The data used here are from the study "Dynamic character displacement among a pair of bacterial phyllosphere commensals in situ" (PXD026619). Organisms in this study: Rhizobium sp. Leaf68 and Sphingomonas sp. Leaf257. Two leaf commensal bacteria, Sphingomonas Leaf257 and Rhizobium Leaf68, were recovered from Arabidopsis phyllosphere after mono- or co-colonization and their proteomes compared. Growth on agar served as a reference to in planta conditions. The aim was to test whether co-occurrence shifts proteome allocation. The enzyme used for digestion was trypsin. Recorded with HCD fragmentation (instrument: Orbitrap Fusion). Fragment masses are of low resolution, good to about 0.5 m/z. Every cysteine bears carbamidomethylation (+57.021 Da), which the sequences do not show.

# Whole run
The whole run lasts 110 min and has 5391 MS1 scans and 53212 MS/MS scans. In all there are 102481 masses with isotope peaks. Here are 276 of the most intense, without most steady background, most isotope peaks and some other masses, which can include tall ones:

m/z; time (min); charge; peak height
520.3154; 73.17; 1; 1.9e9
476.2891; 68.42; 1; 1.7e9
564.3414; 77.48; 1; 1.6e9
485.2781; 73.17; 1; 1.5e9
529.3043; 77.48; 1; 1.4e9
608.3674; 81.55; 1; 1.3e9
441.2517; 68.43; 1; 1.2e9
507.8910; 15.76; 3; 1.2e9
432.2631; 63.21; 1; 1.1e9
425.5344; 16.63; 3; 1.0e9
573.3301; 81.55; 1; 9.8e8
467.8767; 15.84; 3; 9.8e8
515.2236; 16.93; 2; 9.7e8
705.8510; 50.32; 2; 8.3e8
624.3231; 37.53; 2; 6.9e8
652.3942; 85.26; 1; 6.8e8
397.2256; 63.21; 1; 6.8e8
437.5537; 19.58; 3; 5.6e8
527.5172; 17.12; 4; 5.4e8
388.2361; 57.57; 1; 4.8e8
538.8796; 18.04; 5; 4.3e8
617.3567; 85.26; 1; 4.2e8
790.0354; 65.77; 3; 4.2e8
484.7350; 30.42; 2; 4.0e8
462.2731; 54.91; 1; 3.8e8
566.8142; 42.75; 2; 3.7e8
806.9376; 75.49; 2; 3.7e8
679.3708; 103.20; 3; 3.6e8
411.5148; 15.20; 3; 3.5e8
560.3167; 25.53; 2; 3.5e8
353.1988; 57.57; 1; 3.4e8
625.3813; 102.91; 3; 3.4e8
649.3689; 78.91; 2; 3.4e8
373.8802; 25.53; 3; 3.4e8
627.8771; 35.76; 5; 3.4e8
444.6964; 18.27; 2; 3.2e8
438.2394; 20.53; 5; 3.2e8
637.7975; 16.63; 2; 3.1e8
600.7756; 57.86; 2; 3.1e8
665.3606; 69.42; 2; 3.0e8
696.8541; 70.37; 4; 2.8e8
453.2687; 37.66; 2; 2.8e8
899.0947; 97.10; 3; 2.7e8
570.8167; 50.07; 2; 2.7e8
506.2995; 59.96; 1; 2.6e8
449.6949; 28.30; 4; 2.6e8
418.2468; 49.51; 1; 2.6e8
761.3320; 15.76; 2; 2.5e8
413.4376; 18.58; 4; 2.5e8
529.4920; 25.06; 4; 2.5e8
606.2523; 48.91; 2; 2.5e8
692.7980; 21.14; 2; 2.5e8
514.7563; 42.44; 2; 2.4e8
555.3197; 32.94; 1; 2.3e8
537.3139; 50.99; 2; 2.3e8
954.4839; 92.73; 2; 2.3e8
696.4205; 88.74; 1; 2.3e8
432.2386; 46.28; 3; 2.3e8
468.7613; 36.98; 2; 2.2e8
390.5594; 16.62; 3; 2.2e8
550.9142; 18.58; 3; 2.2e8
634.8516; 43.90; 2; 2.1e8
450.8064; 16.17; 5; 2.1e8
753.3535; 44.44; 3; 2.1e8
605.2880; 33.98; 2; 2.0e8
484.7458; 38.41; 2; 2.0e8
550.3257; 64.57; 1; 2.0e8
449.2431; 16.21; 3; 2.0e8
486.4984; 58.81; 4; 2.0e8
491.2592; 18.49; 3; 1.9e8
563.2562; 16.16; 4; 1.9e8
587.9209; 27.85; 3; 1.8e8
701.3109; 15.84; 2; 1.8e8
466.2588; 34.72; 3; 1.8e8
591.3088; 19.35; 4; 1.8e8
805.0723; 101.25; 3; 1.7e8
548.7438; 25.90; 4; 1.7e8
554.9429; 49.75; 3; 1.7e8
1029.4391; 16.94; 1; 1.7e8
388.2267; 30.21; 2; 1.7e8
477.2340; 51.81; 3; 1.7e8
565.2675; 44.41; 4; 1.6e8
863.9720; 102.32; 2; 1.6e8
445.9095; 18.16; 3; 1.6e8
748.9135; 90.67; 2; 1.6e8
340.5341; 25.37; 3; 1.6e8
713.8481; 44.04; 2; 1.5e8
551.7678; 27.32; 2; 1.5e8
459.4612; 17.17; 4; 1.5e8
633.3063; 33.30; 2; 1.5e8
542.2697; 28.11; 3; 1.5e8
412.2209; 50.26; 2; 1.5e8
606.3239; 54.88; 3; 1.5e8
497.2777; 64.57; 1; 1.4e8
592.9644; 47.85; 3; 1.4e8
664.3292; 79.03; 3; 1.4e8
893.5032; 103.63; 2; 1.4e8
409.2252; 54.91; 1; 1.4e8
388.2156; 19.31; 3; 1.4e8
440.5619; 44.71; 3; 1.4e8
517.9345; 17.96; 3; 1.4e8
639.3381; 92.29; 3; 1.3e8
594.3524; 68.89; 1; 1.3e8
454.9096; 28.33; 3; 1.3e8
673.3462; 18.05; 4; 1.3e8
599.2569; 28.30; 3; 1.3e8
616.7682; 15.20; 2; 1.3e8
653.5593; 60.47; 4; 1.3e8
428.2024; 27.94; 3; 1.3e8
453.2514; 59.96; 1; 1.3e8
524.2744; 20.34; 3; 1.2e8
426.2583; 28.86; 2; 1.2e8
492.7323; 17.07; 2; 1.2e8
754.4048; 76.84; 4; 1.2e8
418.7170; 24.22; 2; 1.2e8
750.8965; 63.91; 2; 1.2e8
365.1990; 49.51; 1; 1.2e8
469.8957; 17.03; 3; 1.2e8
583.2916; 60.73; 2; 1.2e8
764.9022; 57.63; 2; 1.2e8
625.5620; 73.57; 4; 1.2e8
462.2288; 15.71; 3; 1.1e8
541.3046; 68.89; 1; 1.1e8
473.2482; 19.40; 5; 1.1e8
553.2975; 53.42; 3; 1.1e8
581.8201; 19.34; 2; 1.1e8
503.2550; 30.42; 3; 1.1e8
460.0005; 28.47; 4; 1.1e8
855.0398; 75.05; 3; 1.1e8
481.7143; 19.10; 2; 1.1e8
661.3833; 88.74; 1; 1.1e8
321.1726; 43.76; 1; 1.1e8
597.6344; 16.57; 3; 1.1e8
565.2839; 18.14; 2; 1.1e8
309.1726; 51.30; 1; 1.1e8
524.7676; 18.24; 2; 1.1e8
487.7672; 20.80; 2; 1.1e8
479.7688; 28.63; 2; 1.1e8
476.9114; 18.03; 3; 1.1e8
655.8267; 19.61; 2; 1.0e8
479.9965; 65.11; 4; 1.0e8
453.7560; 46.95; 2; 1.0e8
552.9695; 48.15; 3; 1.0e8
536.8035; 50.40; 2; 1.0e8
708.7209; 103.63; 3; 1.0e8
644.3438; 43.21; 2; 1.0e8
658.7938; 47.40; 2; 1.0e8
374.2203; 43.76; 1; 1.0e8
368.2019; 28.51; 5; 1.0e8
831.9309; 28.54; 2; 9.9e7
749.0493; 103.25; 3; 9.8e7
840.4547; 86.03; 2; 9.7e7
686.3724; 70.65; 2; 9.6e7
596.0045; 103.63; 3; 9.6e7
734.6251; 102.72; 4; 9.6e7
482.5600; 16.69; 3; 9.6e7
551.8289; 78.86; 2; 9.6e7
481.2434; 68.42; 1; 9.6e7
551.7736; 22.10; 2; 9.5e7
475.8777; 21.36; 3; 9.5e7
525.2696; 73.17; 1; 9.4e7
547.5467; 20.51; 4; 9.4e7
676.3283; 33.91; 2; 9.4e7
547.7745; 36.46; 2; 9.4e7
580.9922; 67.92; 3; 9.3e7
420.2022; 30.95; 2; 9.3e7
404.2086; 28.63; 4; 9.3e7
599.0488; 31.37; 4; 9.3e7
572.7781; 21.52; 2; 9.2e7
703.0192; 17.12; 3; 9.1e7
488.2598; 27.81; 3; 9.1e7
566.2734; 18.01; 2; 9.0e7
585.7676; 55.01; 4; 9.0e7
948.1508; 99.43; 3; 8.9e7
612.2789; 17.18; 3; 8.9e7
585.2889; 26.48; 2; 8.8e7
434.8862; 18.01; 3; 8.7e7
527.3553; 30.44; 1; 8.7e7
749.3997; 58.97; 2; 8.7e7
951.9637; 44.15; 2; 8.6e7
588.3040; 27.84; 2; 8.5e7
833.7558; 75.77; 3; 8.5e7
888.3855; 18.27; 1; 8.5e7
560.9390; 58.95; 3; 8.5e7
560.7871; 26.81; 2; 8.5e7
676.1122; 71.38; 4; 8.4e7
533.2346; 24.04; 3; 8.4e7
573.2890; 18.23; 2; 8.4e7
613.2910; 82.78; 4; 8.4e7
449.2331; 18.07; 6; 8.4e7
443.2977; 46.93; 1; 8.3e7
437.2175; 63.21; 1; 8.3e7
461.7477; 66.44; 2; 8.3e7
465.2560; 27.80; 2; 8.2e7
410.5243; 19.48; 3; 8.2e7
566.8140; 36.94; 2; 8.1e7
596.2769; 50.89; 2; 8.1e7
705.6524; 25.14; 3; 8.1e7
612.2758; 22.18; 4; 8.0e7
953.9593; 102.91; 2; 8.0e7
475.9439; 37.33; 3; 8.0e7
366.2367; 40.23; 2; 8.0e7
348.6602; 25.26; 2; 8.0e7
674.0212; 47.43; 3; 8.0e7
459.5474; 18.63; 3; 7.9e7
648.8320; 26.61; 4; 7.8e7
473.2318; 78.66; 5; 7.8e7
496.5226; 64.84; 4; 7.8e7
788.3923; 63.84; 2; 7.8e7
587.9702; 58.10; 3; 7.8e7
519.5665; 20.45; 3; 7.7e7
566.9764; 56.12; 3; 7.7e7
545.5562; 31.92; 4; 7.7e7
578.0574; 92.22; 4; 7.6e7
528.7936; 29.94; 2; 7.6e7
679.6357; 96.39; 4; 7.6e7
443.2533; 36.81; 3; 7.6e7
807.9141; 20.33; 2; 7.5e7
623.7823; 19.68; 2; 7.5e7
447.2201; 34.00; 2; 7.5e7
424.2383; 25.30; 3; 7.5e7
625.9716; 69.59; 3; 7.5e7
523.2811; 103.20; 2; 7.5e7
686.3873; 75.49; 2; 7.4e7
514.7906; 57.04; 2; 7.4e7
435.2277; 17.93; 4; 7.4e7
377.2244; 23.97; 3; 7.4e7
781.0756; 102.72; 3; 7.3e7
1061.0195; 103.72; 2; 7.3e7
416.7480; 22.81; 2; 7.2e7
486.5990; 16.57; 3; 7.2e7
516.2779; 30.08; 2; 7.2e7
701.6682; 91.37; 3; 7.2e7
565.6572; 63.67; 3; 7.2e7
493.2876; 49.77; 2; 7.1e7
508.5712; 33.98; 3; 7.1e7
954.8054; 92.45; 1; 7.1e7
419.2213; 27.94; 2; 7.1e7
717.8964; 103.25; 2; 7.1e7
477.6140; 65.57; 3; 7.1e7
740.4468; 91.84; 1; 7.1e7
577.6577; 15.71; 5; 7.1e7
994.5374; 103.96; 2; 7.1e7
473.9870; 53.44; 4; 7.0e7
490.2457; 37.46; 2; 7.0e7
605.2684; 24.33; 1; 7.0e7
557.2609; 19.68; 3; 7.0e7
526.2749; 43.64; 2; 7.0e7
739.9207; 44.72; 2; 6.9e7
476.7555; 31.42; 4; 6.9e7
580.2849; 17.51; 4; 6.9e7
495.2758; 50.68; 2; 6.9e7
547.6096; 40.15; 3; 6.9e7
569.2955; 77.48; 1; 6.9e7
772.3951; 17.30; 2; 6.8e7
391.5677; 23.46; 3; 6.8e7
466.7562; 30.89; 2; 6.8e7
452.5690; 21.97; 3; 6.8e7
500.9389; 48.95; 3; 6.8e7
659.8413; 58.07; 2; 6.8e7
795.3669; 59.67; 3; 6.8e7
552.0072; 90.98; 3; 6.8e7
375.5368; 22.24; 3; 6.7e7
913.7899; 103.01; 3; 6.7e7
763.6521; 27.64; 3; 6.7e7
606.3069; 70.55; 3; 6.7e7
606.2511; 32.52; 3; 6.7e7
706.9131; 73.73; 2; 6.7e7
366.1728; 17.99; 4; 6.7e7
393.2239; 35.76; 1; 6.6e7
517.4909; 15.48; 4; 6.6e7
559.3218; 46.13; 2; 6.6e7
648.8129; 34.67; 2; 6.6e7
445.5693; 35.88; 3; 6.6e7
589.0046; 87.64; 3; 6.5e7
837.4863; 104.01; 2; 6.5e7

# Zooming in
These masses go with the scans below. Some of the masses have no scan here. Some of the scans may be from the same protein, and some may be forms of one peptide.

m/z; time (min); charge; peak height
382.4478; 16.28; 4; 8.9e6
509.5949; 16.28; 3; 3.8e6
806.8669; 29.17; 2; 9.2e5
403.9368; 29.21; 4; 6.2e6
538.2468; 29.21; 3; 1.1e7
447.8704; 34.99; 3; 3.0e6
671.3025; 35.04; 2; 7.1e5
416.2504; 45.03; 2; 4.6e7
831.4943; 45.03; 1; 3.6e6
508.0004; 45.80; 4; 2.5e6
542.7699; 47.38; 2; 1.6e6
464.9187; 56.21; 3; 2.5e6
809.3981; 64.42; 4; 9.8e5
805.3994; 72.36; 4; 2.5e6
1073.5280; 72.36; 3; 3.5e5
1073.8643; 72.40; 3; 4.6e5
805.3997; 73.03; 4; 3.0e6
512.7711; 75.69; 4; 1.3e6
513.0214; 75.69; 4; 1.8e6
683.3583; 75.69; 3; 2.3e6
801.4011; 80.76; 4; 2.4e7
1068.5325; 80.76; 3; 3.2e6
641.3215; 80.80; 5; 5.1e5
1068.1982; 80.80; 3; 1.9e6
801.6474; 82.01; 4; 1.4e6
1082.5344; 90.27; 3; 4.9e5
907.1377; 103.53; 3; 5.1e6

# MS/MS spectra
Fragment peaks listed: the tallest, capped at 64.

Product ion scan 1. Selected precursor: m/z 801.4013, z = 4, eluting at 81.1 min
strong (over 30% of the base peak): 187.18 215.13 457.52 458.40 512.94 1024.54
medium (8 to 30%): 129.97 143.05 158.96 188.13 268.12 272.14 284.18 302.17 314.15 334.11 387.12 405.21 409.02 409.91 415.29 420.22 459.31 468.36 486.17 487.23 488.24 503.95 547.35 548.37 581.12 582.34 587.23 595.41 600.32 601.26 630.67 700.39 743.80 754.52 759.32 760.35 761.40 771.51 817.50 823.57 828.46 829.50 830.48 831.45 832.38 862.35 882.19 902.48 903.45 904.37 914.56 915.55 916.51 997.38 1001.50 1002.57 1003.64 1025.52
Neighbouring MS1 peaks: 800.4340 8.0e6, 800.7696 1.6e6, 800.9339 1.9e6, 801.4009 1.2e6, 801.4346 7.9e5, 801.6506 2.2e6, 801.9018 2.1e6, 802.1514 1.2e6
Possible sequences:
- TLSMDAVQQANSGHPGTPMALAPVGHTIWSK | fairly confident
Source protein: a variant or close relative of Transketolase (tkt, A0ABU5LTT5, Sphingomonas sanguinis)
Assigned peaks:
158.96	imm. W
187.18	a2
215.13	b2
284.18	b3-H2O
302.17	b3
420.22	y3
512.94	y9 2+
548.37	b5 or y10 2+
601.26	b6-H2O
700.39	b7-H2O
754.52	y14 2+ or y6-NH3
771.51	y6
828.46	y7
882.19	y17 2+
1024.54	y9
1025.52	y9 isotope

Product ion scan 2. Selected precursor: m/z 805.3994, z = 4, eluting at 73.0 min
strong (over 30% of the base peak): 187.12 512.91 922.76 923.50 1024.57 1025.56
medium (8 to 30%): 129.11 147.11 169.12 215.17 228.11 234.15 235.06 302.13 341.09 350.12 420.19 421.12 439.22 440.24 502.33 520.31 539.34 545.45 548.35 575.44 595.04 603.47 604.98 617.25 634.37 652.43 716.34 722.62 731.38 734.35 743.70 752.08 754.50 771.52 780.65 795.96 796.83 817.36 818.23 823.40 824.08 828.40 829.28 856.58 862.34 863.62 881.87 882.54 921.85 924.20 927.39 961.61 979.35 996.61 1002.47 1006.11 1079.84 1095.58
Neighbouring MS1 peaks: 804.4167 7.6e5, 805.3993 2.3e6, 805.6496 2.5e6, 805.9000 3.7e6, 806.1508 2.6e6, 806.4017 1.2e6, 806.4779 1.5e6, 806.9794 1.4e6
Compared with scan 1, this peptide measures about 15.99 Da heavier. Recurring here: scan 1's b2, b3, y3, y6, y7, y9, y9 2+ and y17 2+.
Possible sequences:
- TLSM[+15.9949]DAVQQANSGHPGTPMALAPVGHTIWSK | confident
Source protein: a variant or close relative of Transketolase (tkt, A0ABU5LTT5, Sphingomonas sanguinis)
Assigned peaks:
129.11	y1-H2O
147.11	y1
187.12	a2
215.17	b2
234.15	y2
302.13	b3
420.19	y3
512.91	y9 2+
548.35	y10 2+
604.98	y11 2+
617.25	b6-H2O or y5-NH3
634.37	y5
716.34	b7-H2O
734.35	b7
754.50	y14 2+ or y6-NH3
771.52	y6
828.40	y7
829.28	y24 3+
862.34	b8
881.87	y17 2+
927.39	y8
961.61	b19-H2O 2+
979.35	y19 2+
1006.11	b20 2+
1024.57	y9
1025.56	y9 isotope
1079.84	y21 2+
1095.58	y10

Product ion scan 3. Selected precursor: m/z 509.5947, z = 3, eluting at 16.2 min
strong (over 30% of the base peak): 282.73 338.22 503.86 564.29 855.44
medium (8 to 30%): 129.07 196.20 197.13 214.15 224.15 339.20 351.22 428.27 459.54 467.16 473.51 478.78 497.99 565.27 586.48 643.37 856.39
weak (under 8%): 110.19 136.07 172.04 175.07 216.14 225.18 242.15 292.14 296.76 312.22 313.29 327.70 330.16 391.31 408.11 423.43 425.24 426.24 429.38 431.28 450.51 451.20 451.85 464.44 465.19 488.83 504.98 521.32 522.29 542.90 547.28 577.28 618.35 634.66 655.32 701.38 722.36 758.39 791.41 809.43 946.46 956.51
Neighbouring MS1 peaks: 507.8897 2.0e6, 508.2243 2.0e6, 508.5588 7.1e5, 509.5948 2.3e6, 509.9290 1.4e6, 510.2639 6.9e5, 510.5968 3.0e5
Possible sequences:
- QLNSKTPGHPEYR | confident
Source protein: Transketolase (tkt, A0ABU5LTT5, Sphingomonas sanguinis)
Assigned peaks:
110.19	imm. H
136.07	imm. Y
175.07	y1
214.15	a2
224.15	b2-H2O
242.15	b2
282.73	y4 2+
338.22	y2
351.22	y5 2+
425.24	b4-H2O
426.24	b4-NH3
428.27	y7 2+
467.16	y3
473.51	b9-H2O 2+
478.78	y8 2+
503.86	precursor-H2O 3+
542.90	y9 2+
547.28	y4-NH3
564.29	y4
565.27	y4 isotope
586.48	y10 2+ or b11-H2O 2+
643.37	y11 2+
655.32	b6-NH3
701.38	y5
758.39	y6
809.43	b8-NH3
855.44	y7
856.39	y7 isotope
946.46	b9-NH3
956.51	y8

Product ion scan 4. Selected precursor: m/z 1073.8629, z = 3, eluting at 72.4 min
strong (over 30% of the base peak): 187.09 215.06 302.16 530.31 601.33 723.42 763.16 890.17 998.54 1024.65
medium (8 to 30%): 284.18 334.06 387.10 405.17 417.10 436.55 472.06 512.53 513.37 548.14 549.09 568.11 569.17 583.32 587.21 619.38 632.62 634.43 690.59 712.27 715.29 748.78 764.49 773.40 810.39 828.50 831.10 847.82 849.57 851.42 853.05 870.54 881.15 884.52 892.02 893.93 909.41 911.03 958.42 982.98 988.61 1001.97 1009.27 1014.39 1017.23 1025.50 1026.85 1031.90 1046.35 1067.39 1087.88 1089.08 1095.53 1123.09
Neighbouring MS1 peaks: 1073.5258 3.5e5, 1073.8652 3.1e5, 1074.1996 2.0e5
Possible sequences:
- TLSMDAVQQANSGHPGTPM[+15.9949]ALAPVGHTIWSK via the M+1 peak | fairly confident
Source protein: a variant or close relative of Transketolase (tkt, A0ABU5LTT5, Sphingomonas sanguinis)
Assigned peaks:
187.09	a2
215.06	b2
284.18	b3-H2O
302.16	b3
530.31	b5-H2O
548.14	b5
601.33	b6-H2O
619.38	b6
634.43	y5
810.39	y7-H2O
828.50	y7
890.17	y17 2+
909.41	y8-H2O
958.42	y18 2+
1024.65	y9
1025.50	y9 isotope
1087.88	y21 2+
1095.53	y10
1123.09	y22 2+

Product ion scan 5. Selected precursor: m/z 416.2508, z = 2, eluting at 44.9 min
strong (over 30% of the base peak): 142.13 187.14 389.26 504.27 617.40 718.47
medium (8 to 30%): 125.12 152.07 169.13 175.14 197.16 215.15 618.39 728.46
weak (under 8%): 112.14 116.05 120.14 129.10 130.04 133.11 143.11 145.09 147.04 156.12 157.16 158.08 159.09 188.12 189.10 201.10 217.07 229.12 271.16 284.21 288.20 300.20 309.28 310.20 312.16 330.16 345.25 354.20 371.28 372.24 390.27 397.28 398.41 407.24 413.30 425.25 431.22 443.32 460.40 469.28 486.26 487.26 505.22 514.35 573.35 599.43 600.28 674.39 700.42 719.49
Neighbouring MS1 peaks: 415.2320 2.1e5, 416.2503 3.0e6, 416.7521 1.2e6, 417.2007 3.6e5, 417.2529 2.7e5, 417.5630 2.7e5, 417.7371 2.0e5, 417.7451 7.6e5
Possible sequences:
- LTIDTIR | confident
Source protein: Transketolase (tkt, A0ABU5LTT5, Sphingomonas sanguinis)
Assigned peaks:
158.08	y1-NH3
175.14	y1
187.14	a2
197.16	b2-H2O
215.15	b2
271.16	y2-NH3
288.20	y2
310.20	b3-H2O
371.28	y3-H2O
372.24	y3-NH3
389.26	y3
390.27	y3 isotope
486.26	y4-H2O
487.26	y4-NH3
504.27	y4
505.22	y4 isotope
599.43	y5-H2O
617.40	y5
618.39	y5 isotope
700.42	y6-H2O
718.47	y6
719.49	y6 isotope

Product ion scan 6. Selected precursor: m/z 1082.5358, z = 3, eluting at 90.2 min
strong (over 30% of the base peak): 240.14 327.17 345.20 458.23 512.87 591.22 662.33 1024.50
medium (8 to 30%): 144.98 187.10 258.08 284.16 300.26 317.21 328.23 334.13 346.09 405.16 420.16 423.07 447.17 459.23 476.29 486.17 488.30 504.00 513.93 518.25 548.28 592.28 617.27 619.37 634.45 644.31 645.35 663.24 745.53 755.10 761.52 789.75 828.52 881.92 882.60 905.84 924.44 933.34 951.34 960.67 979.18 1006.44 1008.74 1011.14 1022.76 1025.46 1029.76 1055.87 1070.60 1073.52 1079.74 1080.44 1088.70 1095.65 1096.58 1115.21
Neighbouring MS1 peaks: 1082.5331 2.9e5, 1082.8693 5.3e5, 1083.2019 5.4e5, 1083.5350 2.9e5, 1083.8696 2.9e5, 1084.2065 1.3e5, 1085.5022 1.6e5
Relative to scan 1, this peptide measures about 43.01 Da heavier. The peaks in common include scan 1's y3, y7, y9, y9 2+ and y17 2+. Shifted by that mass: scan 1's b2 to 258.08, b3 to 345.20.
Possible sequences:
- [+43.0058]-TLSMDAVQQANSGHPGTPMALAPVGHTIWSK | fairly confident
Source protein: a variant or close relative of Transketolase (tkt, A0ABU5LTT5, Sphingomonas sanguinis)
Assigned peaks:
144.98	b1
240.14	b2-H2O
258.08	b2
317.21	a3
327.17	b3-H2O
345.20	b3
420.16	y3
458.23	b4-H2O
459.23	b4-H2O isotope
476.29	b4
512.87	y9 2+
591.22	b5
592.28	b5 isotope
634.45	y5
644.31	b6-H2O
662.33	b6
663.24	b6 isotope
761.52	b7
828.52	y7
881.92	y17 2+
924.44	y27 3+
979.18	y19 2+
1022.76	y20 2+
1024.50	y9
1025.46	y9 isotope
1070.60	b10-H2O or y21-H2O 2+
1079.74	y21 2+
1088.70	b10
1095.65	y10
1096.58	y10 isotope
1115.21	y22 2+

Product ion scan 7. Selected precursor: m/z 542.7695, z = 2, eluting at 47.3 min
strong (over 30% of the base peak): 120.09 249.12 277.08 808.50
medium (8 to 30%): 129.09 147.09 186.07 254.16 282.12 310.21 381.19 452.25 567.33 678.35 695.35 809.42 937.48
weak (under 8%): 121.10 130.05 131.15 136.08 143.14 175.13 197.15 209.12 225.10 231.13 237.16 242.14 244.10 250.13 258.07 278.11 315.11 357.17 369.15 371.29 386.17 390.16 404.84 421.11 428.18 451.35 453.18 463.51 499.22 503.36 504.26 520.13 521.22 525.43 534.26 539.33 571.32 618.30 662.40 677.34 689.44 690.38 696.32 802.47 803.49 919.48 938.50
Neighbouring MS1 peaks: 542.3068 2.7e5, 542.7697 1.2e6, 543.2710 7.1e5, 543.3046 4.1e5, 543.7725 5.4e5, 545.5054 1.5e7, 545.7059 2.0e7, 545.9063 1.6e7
Possible sequences:
- FELQDAAYK | confident
Source protein: a variant or close relative of Transketolase (tkt, A0ABU5LTT5, Sphingomonas sanguinis)
Assigned peaks:
129.09	y1-H2O
136.08	imm. Y
147.09	y1
249.12	a2
277.08	b2
310.21	y2
381.19	y3
390.16	b3
452.25	y4
453.18	y4 isotope
567.33	y5
677.34	y6-H2O
678.35	y6-NH3
695.35	y6
696.32	y6 isotope
808.50	y7
809.42	y7 isotope
919.48	y8-H2O
937.48	y8

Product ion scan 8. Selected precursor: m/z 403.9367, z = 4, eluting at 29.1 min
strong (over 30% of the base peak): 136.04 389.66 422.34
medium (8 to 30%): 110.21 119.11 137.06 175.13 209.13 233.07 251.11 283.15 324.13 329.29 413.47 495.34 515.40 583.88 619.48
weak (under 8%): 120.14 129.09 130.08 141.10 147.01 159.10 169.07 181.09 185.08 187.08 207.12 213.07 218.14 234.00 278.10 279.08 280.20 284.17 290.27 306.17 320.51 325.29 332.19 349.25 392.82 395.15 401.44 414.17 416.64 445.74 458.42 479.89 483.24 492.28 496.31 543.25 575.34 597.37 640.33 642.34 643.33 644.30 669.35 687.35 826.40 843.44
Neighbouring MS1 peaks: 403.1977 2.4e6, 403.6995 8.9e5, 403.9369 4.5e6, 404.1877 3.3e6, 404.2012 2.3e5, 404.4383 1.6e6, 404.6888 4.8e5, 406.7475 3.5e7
Possible sequences:
- YDPAHADWPNRDR | confident
Source protein: Transketolase (tkt, A0ABU5LTT5, Sphingomonas sanguinis)
Assigned peaks:
110.21	imm. H
136.04	imm. Y
159.10	imm. W
175.13	y1
251.11	a2
279.08	b2
290.27	y2
329.29	y5 2+
389.66	y9 3+
413.47	y10 3+ or y6-H2O 2+
422.34	y6 2+
479.89	y7 2+
515.40	y8 2+
583.88	y9 2+
619.48	y10 2+
843.44	y6

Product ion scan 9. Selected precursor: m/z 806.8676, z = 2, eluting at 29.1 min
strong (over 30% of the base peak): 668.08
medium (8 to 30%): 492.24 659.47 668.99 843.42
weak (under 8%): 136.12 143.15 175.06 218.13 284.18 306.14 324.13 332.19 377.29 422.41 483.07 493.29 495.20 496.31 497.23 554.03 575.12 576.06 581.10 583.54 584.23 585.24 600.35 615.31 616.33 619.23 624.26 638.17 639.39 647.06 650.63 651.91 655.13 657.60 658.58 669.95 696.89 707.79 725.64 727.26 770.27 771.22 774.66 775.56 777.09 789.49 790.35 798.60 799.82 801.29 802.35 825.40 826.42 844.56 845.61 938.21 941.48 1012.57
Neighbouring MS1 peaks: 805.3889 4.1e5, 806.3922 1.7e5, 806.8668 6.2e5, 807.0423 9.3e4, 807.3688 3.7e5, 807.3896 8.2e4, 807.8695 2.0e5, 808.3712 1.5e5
The same neutral mass as scan 8, at another charge and at about the same time. Shared peaks include scan 8's y1, y6 and y6 2+.
Possible sequences:
- YDPAHADWPNRDR | confident
Source protein: Transketolase (tkt, A0ABU5LTT5, Sphingomonas sanguinis)
Assigned peaks:
175.06	y1
422.41	y6 2+
584.23	b5
585.24	b5 isotope
668.08	y11 2+
770.27	b7
771.22	b7 isotope
825.40	y6-H2O
843.42	y6
844.56	y6 isotope

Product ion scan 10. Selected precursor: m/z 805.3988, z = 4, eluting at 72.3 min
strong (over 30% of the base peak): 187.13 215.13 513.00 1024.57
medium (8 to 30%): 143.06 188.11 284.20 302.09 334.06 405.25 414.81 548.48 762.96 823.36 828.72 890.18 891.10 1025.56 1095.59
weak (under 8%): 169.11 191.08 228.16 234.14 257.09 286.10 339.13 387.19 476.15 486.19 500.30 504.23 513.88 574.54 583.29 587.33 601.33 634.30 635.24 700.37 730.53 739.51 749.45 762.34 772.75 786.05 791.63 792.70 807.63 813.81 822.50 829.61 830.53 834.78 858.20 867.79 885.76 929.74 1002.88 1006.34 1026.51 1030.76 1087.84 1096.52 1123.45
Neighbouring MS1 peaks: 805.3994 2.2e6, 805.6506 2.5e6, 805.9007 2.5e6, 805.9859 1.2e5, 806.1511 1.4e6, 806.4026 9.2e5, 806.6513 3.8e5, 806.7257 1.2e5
The same precursor as scan 2. A modification may sit on another residue here, which would move the fragments between the two sites. Shared peaks include that scan's b2, b3, y2, y5, y9, y9 2+ and y10.
Possible sequences:
- TLSMDAVQQANSGHPGTPM[+15.9949]ALAPVGHTIWSK | confident
Source protein: a variant or close relative of Transketolase (tkt, A0ABU5LTT5, Sphingomonas sanguinis)
Assigned peaks:
187.13	a2
215.13	b2
234.14	y2
284.20	b3-H2O
302.09	b3
405.25	a4
414.81	y7 2+
513.00	y9 2+
548.48	y10 2+ or b5
601.33	b6-H2O
634.30	y5
700.37	b7-H2O
890.18	y17 2+
1024.57	y9
1025.56	y9 isotope
1030.76	y20 2+
1087.84	y21 2+
1095.59	y10
1096.52	y10 isotope

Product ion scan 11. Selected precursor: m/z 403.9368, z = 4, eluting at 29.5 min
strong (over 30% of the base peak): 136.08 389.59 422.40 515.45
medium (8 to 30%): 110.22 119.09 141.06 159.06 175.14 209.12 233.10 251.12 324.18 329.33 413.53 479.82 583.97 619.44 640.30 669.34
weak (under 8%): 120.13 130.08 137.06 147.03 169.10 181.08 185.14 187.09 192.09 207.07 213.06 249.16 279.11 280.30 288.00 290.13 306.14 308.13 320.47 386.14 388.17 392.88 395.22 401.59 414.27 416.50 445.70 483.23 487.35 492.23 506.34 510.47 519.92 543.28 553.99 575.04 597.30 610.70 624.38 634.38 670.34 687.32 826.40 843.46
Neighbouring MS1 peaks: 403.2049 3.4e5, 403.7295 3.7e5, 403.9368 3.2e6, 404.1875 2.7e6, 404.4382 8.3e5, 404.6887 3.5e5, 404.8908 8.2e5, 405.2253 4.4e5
The same precursor as scan 8 and at about the same time. Shared peaks include scan 8's y5 2+, y6, y6 2+, y7 2+, y8 2+, y9 2+, y9 3+ and y10 2+.
Possible sequences:
- YDPAHADWPNRDR | confident
Source protein: Transketolase (tkt, A0ABU5LTT5, Sphingomonas sanguinis)
Assigned peaks:
110.22	imm. H
136.08	imm. Y
159.06	imm. W
175.14	y1
251.12	a2
279.11	b2
290.13	y2
329.33	y5 2+
389.59	y9 3+
413.53	y10 3+ or y6-H2O 2+
422.40	y6 2+
479.82	y7 2+
515.45	y8 2+
583.97	y9 2+
619.44	y10 2+
640.30	y5-NH3
843.46	y6

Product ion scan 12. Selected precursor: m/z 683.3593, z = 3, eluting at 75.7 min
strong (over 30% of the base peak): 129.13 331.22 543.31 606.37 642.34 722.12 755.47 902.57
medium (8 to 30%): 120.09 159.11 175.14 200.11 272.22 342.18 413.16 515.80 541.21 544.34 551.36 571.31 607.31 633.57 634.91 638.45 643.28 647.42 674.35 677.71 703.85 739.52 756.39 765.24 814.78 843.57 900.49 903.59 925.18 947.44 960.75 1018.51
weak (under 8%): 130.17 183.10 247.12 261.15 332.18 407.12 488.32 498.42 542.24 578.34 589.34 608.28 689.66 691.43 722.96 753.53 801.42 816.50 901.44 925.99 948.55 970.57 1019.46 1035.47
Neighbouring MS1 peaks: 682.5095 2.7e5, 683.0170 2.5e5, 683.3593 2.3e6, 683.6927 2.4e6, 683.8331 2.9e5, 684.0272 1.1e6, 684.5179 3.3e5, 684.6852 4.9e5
Possible sequences:
- KAYGWPEDAKFLVPDGVR | confident
Source protein: a variant or close relative of Transketolase (tkt, A0ABU5LTT5, Sphingomonas sanguinis)
Assigned peaks:
120.09	imm. F
159.11	imm. W
175.14	y1
183.10	b2-NH3
200.11	b2
272.22	y5 2+
331.22	y3
515.80	y9 2+
543.31	y5
544.34	y5 isotope
551.36	y10 2+
578.34	a5
589.34	b5-NH3
606.37	b5
607.31	b5 isotope
638.45	b11-H2O 2+
642.34	y6
643.28	y6 isotope
647.42	b11 2+
677.71	precursor-H2O 3+
703.85	b12 2+
722.12	y13 2+
753.53	b13 2+
755.47	y7
756.39	y7 isotope
814.78	y14 2+
843.57	y15 2+
902.57	y8
903.59	y8 isotope
925.18	y16 2+
947.44	b8
948.55	b8 isotope
960.75	y17 2+
1018.51	b9
1019.46	b9 isotope

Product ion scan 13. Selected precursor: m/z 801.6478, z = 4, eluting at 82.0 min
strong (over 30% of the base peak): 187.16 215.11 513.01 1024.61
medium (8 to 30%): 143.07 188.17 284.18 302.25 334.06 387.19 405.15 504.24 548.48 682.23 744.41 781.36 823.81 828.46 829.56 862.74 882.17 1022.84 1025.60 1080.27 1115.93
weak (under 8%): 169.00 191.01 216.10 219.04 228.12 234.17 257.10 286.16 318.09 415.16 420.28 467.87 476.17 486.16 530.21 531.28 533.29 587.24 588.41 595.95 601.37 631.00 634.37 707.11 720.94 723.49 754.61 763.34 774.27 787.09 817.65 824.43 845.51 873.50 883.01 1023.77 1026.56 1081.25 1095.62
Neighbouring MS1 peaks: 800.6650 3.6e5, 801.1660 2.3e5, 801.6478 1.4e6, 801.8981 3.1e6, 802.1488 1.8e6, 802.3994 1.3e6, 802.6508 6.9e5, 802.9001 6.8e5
Compared with scan 1, the neutral mass is about 0.99 Da heavier. Shared peaks include that scan's b2, b3, y3, y7, y9, y9 2+ and y17 2+.
Possible sequences:
- TLSMDAVQQAN[+0.9840]SGHPGTPMALAPVGHTIWSK | leaning
- TLSMDAVQ[+0.9840]QANSGHPGTPMALAPVGHTIWSK | doubtful
Source protein: a variant or close relative of Transketolase (tkt, A0ABU5LTT5, Sphingomonas sanguinis), if the peptide is right
Assigned peaks for the leading candidate:
187.16	a2
215.11	b2
234.17	y2
284.18	b3-H2O
302.25	b3
420.28	y3
513.01	y9 2+
530.21	b5-H2O
533.29	y4
548.48	y10 2+ or b5
601.37	b6-H2O
634.37	y5
682.23	y20 3+
744.41	y22 3+
828.46	y7
829.56	y24 3+ or b8-NH3
862.74	y25 3+
882.17	y17 2+
1022.84	y20 2+
1024.61	y9
1025.60	y9 isotope
1080.27	y21 2+
1095.62	y10
1115.93	y22 2+

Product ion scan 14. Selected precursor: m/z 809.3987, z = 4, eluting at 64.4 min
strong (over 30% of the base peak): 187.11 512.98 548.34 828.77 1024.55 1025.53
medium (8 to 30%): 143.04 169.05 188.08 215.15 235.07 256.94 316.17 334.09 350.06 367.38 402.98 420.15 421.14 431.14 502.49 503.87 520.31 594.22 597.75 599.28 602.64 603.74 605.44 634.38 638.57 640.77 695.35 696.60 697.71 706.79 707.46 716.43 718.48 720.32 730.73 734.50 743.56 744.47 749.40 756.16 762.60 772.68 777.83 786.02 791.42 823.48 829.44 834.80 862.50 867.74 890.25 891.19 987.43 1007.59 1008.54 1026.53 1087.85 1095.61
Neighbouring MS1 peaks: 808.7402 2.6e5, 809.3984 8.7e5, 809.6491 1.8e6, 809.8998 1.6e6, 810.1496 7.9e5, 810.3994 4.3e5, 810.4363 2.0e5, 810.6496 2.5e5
Relative to scan 2, the neutral mass is about 16.00 Da heavier. Recurring here: scan 2's b7, b8, y3, y5, y9, y9 2+, y10 and y10 2+. Shifted by that mass, divided by the ion's charge: scan 2's y17 2+ to 890.25, y21 2+ to 1087.85.
Possible sequences:
- TLSM[+15.9949]DAVQQANSGHPGTPM[+15.9949]ALAPVGHTIWSK | confident
Source protein: a variant or close relative of Transketolase (tkt, A0ABU5LTT5, Sphingomonas sanguinis)
Assigned peaks:
187.11	a2
215.15	b2
420.15	y3
512.98	y9 2+
548.34	y10 2+
634.38	y5
734.50	b7
762.60	y14 2+
777.83	b15 2+
862.50	b8
890.25	y17 2+
1007.59	y9-NH3 or y29 3+
1024.55	y9
1025.53	y9 isotope
1087.85	y21 2+
1095.61	y10

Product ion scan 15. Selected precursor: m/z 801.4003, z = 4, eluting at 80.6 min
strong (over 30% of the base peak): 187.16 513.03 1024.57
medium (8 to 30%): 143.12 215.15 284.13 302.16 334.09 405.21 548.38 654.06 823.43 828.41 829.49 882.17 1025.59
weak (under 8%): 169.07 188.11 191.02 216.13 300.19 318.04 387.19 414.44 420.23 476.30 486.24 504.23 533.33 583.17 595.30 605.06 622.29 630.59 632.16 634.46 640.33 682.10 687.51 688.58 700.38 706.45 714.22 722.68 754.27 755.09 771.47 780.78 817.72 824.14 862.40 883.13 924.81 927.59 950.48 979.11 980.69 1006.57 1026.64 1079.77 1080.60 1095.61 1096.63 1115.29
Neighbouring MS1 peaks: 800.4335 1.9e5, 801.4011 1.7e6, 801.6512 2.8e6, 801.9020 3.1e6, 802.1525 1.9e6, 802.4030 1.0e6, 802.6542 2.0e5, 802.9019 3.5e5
Same precursor as scan 1 and at about the same time. The peaks in common include that scan's b2, b3, y3, y6, y7, y9, y9 2+ and y17 2+.
Possible sequences:
- TLSMDAVQQANSGHPGTPMALAPVGHTIWSK | confident
Source protein: a variant or close relative of Transketolase (tkt, A0ABU5LTT5, Sphingomonas sanguinis)
Assigned peaks:
187.16	a2
215.15	b2
284.13	b3-H2O
302.16	b3
405.21	a4
420.23	y3
513.03	y9 2+
533.33	y4
548.38	y10 2+ or b5
634.46	y5
640.33	y12 2+
700.38	b7-H2O
771.47	y6
823.43	y24-H2O 3+ or y24-NH3 3+
828.41	y7
829.49	y24 3+ or b8-NH3
882.17	y17 2+
927.59	y8
950.48	y18 2+
979.11	y19 2+
1006.57	y9-H2O
1024.57	y9
1025.59	y9 isotope
1079.77	y21 2+
1095.61	y10
1096.63	y10 isotope
1115.29	y22 2+

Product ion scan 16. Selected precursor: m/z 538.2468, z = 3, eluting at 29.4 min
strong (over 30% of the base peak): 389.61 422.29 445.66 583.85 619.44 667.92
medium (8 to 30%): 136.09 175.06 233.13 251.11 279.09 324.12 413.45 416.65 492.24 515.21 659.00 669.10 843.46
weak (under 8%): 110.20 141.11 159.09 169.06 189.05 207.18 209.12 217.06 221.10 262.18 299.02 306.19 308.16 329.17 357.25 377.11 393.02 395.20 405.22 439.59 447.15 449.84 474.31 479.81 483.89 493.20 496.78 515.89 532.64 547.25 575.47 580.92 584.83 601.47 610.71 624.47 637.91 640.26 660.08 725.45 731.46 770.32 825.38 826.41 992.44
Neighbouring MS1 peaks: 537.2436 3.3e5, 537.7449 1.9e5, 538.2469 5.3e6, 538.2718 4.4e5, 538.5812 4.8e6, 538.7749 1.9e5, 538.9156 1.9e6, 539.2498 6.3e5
Same neutral mass as scan 11, at another charge and at about the same time. Recurring here: scan 11's y1, y6, y6 2+, y7 2+, y8 2+, y9 2+, y9 3+ and y10 2+.
Possible sequences:
- YDPAHADWPNRDR | confident
Source protein: Transketolase (tkt, A0ABU5LTT5, Sphingomonas sanguinis)
Assigned peaks:
136.09	imm. Y
159.09	imm. W
175.06	y1
251.11	a2
279.09	b2
389.61	y9 3+
413.45	y10 3+ or y6-H2O 2+
422.29	y6 2+
445.66	y11 3+
447.15	b4
479.81	y7 2+
515.21	y8 2+
583.85	y9 2+
619.44	y10 2+
640.26	y5-NH3
659.00	y11-H2O 2+
667.92	y11 2+
725.45	y12 2+
770.32	b7
843.46	y6

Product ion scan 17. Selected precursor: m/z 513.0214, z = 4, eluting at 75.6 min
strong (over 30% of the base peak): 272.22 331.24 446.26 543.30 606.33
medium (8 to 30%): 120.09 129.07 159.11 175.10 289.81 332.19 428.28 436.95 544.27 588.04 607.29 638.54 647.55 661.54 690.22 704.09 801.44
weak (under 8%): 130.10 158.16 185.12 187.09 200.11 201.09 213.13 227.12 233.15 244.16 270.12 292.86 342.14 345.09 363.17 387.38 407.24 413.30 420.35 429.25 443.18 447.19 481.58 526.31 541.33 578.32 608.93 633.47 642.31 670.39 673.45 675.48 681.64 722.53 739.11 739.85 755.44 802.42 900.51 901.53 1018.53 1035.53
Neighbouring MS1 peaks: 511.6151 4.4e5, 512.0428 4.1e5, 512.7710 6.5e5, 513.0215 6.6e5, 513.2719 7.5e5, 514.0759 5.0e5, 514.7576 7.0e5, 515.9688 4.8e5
Possible sequences:
- KAYGWPEDAKFLVPDGVR via the M+1 peak | confident
Source protein: a variant or close relative of Transketolase (tkt, A0ABU5LTT5, Sphingomonas sanguinis)
Assigned peaks:
120.09	imm. F
158.16	y1-NH3
159.11	imm. W
175.10	y1
200.11	b2
272.22	y5 2+
331.24	y3
363.17	b3
420.35	b4
428.28	y4-H2O
446.26	y4
447.19	y4 isotope
526.31	y5-NH3
543.30	y5
544.27	y5 isotope
578.32	a5
606.33	b5
607.29	b5 isotope
608.93	y11 2+
638.54	b11-H2O 2+
642.31	y6
647.55	b11 2+
673.45	y12 2+
704.09	b12 2+
755.44	y7
1018.53	b9

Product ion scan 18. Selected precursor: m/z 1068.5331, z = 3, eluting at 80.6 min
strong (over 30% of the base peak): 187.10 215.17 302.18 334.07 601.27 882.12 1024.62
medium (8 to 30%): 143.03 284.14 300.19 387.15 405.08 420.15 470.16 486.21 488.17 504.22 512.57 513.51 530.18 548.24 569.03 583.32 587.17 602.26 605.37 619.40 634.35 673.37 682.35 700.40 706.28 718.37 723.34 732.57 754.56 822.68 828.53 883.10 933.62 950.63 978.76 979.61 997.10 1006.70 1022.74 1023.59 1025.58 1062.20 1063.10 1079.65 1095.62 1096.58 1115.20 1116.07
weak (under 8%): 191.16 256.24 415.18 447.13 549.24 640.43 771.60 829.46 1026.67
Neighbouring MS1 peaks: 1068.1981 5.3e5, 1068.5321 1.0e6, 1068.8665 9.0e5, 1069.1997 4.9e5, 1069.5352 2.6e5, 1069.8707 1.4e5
Possible sequences:
- TLSMDAVQQANSGHPGTPMALAPVGHTIWSK via the M+1 peak | confident
Source protein: a variant or close relative of Transketolase (tkt, A0ABU5LTT5, Sphingomonas sanguinis)
Assigned peaks:
187.10	a2
215.17	b2
284.14	b3-H2O
302.18	b3
415.18	b4-H2O
420.15	y3
530.18	b5-H2O
548.24	b5
549.24	b5 isotope
601.27	b6-H2O
602.26	b6-H2O isotope
619.40	b6
634.35	y5
640.43	y12 2+
682.35	y20 3+
700.40	b7-H2O
718.37	b7
771.60	y6
828.53	y7
882.12	y17 2+
950.63	y18 2+
997.10	y29 3+
1022.74	y20 2+
1024.62	y9
1025.58	y9 isotope
1062.20	precursor-H2O 3+
1079.65	y21 2+
1095.62	y10
1096.58	y10 isotope
1115.20	y22 2+

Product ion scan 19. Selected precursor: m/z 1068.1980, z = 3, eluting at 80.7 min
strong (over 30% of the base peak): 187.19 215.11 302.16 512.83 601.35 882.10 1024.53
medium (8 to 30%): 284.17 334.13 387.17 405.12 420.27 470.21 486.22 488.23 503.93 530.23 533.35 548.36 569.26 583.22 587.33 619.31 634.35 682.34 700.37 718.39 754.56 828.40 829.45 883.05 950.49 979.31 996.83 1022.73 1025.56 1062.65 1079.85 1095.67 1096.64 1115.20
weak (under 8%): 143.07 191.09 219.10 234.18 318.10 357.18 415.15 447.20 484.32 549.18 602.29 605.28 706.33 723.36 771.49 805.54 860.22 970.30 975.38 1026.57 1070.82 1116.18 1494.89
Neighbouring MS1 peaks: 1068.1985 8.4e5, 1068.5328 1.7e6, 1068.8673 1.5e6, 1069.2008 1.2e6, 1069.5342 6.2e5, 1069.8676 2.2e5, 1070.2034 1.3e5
The same neutral mass as scan 15, at another charge and at about the same time. Shared peaks include that scan's y9, y9 2+, y10, y17 2+, y18 2+, y19 2+, y21 2+ and y22 2+.
Possible sequences:
- TLSMDAVQQANSGHPGTPMALAPVGHTIWSK | confident
Source protein: a variant or close relative of Transketolase (tkt, A0ABU5LTT5, Sphingomonas sanguinis)
Assigned peaks:
187.19	a2
215.11	b2
234.18	y2
284.17	b3-H2O
302.16	b3
415.15	b4-H2O
420.27	y3
512.83	y9 2+
530.23	b5-H2O
533.35	y4
548.36	y10 2+ or b5
601.35	b6-H2O
602.29	b6-H2O isotope
619.31	b6
634.35	y5
682.34	y20 3+
700.37	b7-H2O
706.33	y13 2+
718.39	b7
754.56	y14 2+
771.49	y6
828.40	y7
829.45	y7 isotope
882.10	y17 2+
950.49	y18 2+
979.31	y19 2+
996.83	y29 3+
1022.73	y20 2+
1024.53	y9
1025.56	y9 isotope
1079.85	y21 2+
1095.67	y10
1096.64	y10 isotope
1115.20	y22 2+
1494.89	y29 2+

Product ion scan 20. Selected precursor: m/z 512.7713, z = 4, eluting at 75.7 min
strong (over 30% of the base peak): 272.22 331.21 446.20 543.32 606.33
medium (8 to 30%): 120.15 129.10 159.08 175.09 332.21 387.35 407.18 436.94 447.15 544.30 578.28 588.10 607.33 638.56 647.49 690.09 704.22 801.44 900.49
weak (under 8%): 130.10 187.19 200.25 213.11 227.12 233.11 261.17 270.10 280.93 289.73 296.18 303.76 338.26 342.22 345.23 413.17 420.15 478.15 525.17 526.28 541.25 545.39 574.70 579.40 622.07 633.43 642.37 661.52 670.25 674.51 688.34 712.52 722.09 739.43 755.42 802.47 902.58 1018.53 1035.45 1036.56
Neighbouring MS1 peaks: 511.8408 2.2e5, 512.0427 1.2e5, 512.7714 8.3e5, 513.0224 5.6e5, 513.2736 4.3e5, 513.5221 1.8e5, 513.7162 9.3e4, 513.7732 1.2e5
The same neutral mass as scan 12, in a different charge state and at about the same time. The peaks in common include scan 12's y1, y3, y5, y5 2+, y6, y7, y8 and y13 2+.
Possible sequences:
- KAYGWPEDAKFLVPDGVR | confident
Source protein: a variant or close relative of Transketolase (tkt, A0ABU5LTT5, Sphingomonas sanguinis)
Assigned peaks:
120.15	imm. F
159.08	imm. W
175.09	y1
200.25	b2
272.22	y5 2+
303.76	b5 2+
331.21	y3
345.23	b3-H2O
420.15	b4
446.20	y4
447.15	y4 isotope
543.32	y5
544.30	y5 isotope
578.28	a5
606.33	b5
607.33	b5 isotope
638.56	b11-H2O 2+
642.37	y6
647.49	b11 2+
704.22	b12 2+
722.09	y13 2+
755.42	y7
902.58	y8
1018.53	b9

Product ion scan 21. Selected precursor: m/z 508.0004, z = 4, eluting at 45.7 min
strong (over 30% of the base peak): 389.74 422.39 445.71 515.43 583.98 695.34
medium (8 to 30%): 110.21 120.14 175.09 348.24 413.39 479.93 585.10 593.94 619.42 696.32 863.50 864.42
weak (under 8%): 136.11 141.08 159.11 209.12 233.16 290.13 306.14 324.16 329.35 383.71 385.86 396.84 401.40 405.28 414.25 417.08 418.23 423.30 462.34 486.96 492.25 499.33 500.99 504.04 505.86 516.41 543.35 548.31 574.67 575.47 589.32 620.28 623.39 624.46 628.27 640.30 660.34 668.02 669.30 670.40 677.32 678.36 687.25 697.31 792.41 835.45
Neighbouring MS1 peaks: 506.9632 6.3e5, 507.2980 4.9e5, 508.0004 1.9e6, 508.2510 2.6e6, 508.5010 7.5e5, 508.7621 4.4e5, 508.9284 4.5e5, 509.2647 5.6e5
Against scan 9, the neutral mass is about 416.25 Da heavier. Recurring here: scan 9's y1, y6 2+ and y11 2+.
Possible sequences:
- FLRYDPAHADWPNRDR | confident
Source protein: Transketolase (tkt, A0ABU5LTT5, Sphingomonas sanguinis)
Assigned peaks:
110.21	imm. H
120.14	imm. F
136.11	imm. Y
159.11	imm. W
175.09	y1
233.16	a2
290.13	y2
348.24	b5 2+
389.74	y9 3+
413.39	y10 3+ or y6-H2O 2+
422.39	y6 2+
445.71	y11 3+
479.93	y7 2+
515.43	y8 2+
583.98	y9 2+
593.94	b10 2+
619.42	y10 2+
668.02	y11 2+
677.32	b5-H2O
695.34	b5
696.32	b5 isotope
863.50	b7
864.42	b7 isotope

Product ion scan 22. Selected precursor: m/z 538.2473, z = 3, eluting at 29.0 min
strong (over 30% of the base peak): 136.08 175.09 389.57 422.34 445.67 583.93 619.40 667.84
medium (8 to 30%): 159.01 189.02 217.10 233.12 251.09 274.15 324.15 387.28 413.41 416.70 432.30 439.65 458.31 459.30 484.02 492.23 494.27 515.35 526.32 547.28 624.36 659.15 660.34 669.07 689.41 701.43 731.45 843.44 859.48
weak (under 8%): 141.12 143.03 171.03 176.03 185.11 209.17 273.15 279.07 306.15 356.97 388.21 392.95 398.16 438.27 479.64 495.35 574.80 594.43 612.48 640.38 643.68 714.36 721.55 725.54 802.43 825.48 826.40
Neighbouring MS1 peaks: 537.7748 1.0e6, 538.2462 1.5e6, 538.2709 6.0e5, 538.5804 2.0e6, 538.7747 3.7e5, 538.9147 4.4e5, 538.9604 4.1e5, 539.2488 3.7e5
The same neutral mass as scan 9, at another charge and at about the same time. The peaks in common include scan 9's y1, y6, y6 2+ and y11 2+.
Possible sequences:
- YDPAHADWPNRDR | confident
Source protein: Transketolase (tkt, A0ABU5LTT5, Sphingomonas sanguinis)
Assigned peaks:
136.08	imm. Y
159.01	imm. W
175.09	y1
251.09	a2
273.15	y2-NH3
279.07	b2
389.57	y9 3+
413.41	y10 3+ or y6-H2O 2+
422.34	y6 2+
445.67	y11 3+
479.64	y7 2+
484.02	y12 3+
515.35	y8 2+
583.93	y9 2+
619.40	y10 2+
640.38	y5-NH3
667.84	y11 2+
725.54	y12 2+
843.44	y6

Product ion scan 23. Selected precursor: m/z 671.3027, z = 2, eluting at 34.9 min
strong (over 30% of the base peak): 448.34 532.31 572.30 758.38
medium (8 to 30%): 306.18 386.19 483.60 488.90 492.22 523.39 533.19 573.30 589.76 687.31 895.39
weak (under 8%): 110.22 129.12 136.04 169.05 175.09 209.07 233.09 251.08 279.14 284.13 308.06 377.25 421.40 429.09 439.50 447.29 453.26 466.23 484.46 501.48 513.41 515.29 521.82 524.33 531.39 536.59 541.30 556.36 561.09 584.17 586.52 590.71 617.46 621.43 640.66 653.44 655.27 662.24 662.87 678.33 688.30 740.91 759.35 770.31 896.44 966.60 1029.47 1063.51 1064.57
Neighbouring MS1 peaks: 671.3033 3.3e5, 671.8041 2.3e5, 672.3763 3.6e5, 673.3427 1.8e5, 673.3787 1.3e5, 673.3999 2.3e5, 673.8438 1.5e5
Relative to scan 8, the neutral mass is about 271.13 Da lighter. The peaks in common include that scan's b2 and y1. Shifted by that mass, divided by the ion's charge: that scan's y6 to 572.30 (y4 here), y9 2+ to 448.34 (y7 2+ here), y10 2+ to 483.60 (y8 2+ here).
Possible sequences:
- YDPAHADWPNR | confident
Source protein: Transketolase (tkt, A0ABU5LTT5, Sphingomonas sanguinis)
Assigned peaks:
175.09	y1
251.08	a2
279.14	b2
386.19	y3
429.09	b4-H2O
447.29	b4
448.34	y7 2+
483.60	y8 2+
523.39	y9-H2O 2+
532.31	y9 2+
572.30	y4
573.30	y4 isotope
584.17	b5
589.76	y10 2+
655.27	b6
687.31	y5
688.30	y5 isotope
758.38	y6
759.35	y6 isotope
770.31	b7
895.39	y7
896.44	y7 isotope
1063.51	y9
1064.57	y9 isotope

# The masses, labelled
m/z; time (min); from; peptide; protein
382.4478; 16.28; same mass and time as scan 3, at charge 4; QLNSKTPGHPEYR; tkt
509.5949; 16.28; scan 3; QLNSKTPGHPEYR; tkt
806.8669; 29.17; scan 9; YDPAHADWPNRDR; tkt
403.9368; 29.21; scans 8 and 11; YDPAHADWPNRDR; tkt
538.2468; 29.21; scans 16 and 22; YDPAHADWPNRDR; tkt
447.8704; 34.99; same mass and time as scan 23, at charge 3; YDPAHADWPNR; tkt
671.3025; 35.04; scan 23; YDPAHADWPNR; tkt
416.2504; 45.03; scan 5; LTIDTIR; tkt
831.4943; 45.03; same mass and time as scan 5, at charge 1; LTIDTIR; tkt
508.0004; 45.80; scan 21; FLRYDPAHADWPNRDR; tkt
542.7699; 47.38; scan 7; FELQDAAYK; a variant or close relative of tkt
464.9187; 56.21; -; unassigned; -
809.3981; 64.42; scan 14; TLSM[+15.9949]DAVQQANSGHPGTPM[+15.9949]ALAPVGHTIWSK; a variant or close relative of tkt
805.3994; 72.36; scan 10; TLSMDAVQQANSGHPGTPM[+15.9949]ALAPVGHTIWSK; a variant or close relative of tkt
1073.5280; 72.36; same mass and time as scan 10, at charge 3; TLSMDAVQQANSGHPGTPM[+15.9949]ALAPVGHTIWSK; a variant or close relative of tkt
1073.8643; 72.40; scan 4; TLSMDAVQQANSGHPGTPM[+15.9949]ALAPVGHTIWSK via the M+1 peak; a variant or close relative of tkt
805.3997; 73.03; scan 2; TLSM[+15.9949]DAVQQANSGHPGTPMALAPVGHTIWSK; a variant or close relative of tkt
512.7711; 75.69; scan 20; KAYGWPEDAKFLVPDGVR; a variant or close relative of tkt
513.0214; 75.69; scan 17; KAYGWPEDAKFLVPDGVR via the M+1 peak; a variant or close relative of tkt
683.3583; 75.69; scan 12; KAYGWPEDAKFLVPDGVR; a variant or close relative of tkt
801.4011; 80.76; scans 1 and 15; TLSMDAVQQANSGHPGTPMALAPVGHTIWSK; a variant or close relative of tkt
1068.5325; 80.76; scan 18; TLSMDAVQQANSGHPGTPMALAPVGHTIWSK via the M+1 peak; a variant or close relative of tkt
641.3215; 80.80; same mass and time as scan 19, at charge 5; TLSMDAVQQANSGHPGTPMALAPVGHTIWSK; a variant or close relative of tkt
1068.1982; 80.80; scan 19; TLSMDAVQQANSGHPGTPMALAPVGHTIWSK; a variant or close relative of tkt
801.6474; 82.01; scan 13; TLSMDAVQQAN[+0.9840]SGHPGTPMALAPVGHTIWSK (uncertain); a variant or close relative of tkt, if the peptide is right
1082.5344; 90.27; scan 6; [+43.0058]-TLSMDAVQQANSGHPGTPMALAPVGHTIWSK; a variant or close relative of tkt
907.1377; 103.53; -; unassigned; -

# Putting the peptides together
- Scans 1, 2, 3, 4, 5, 6, 7, 8, 9, 10, 11, 12, 14, 15, 16, 17, 18, 19, 20, 21, 22 and 23: 8 peptides of Transketolase (tkt, A0ABU5LTT5, Sphingomonas sanguinis) or of its close relatives. Scan 13 may belong here too.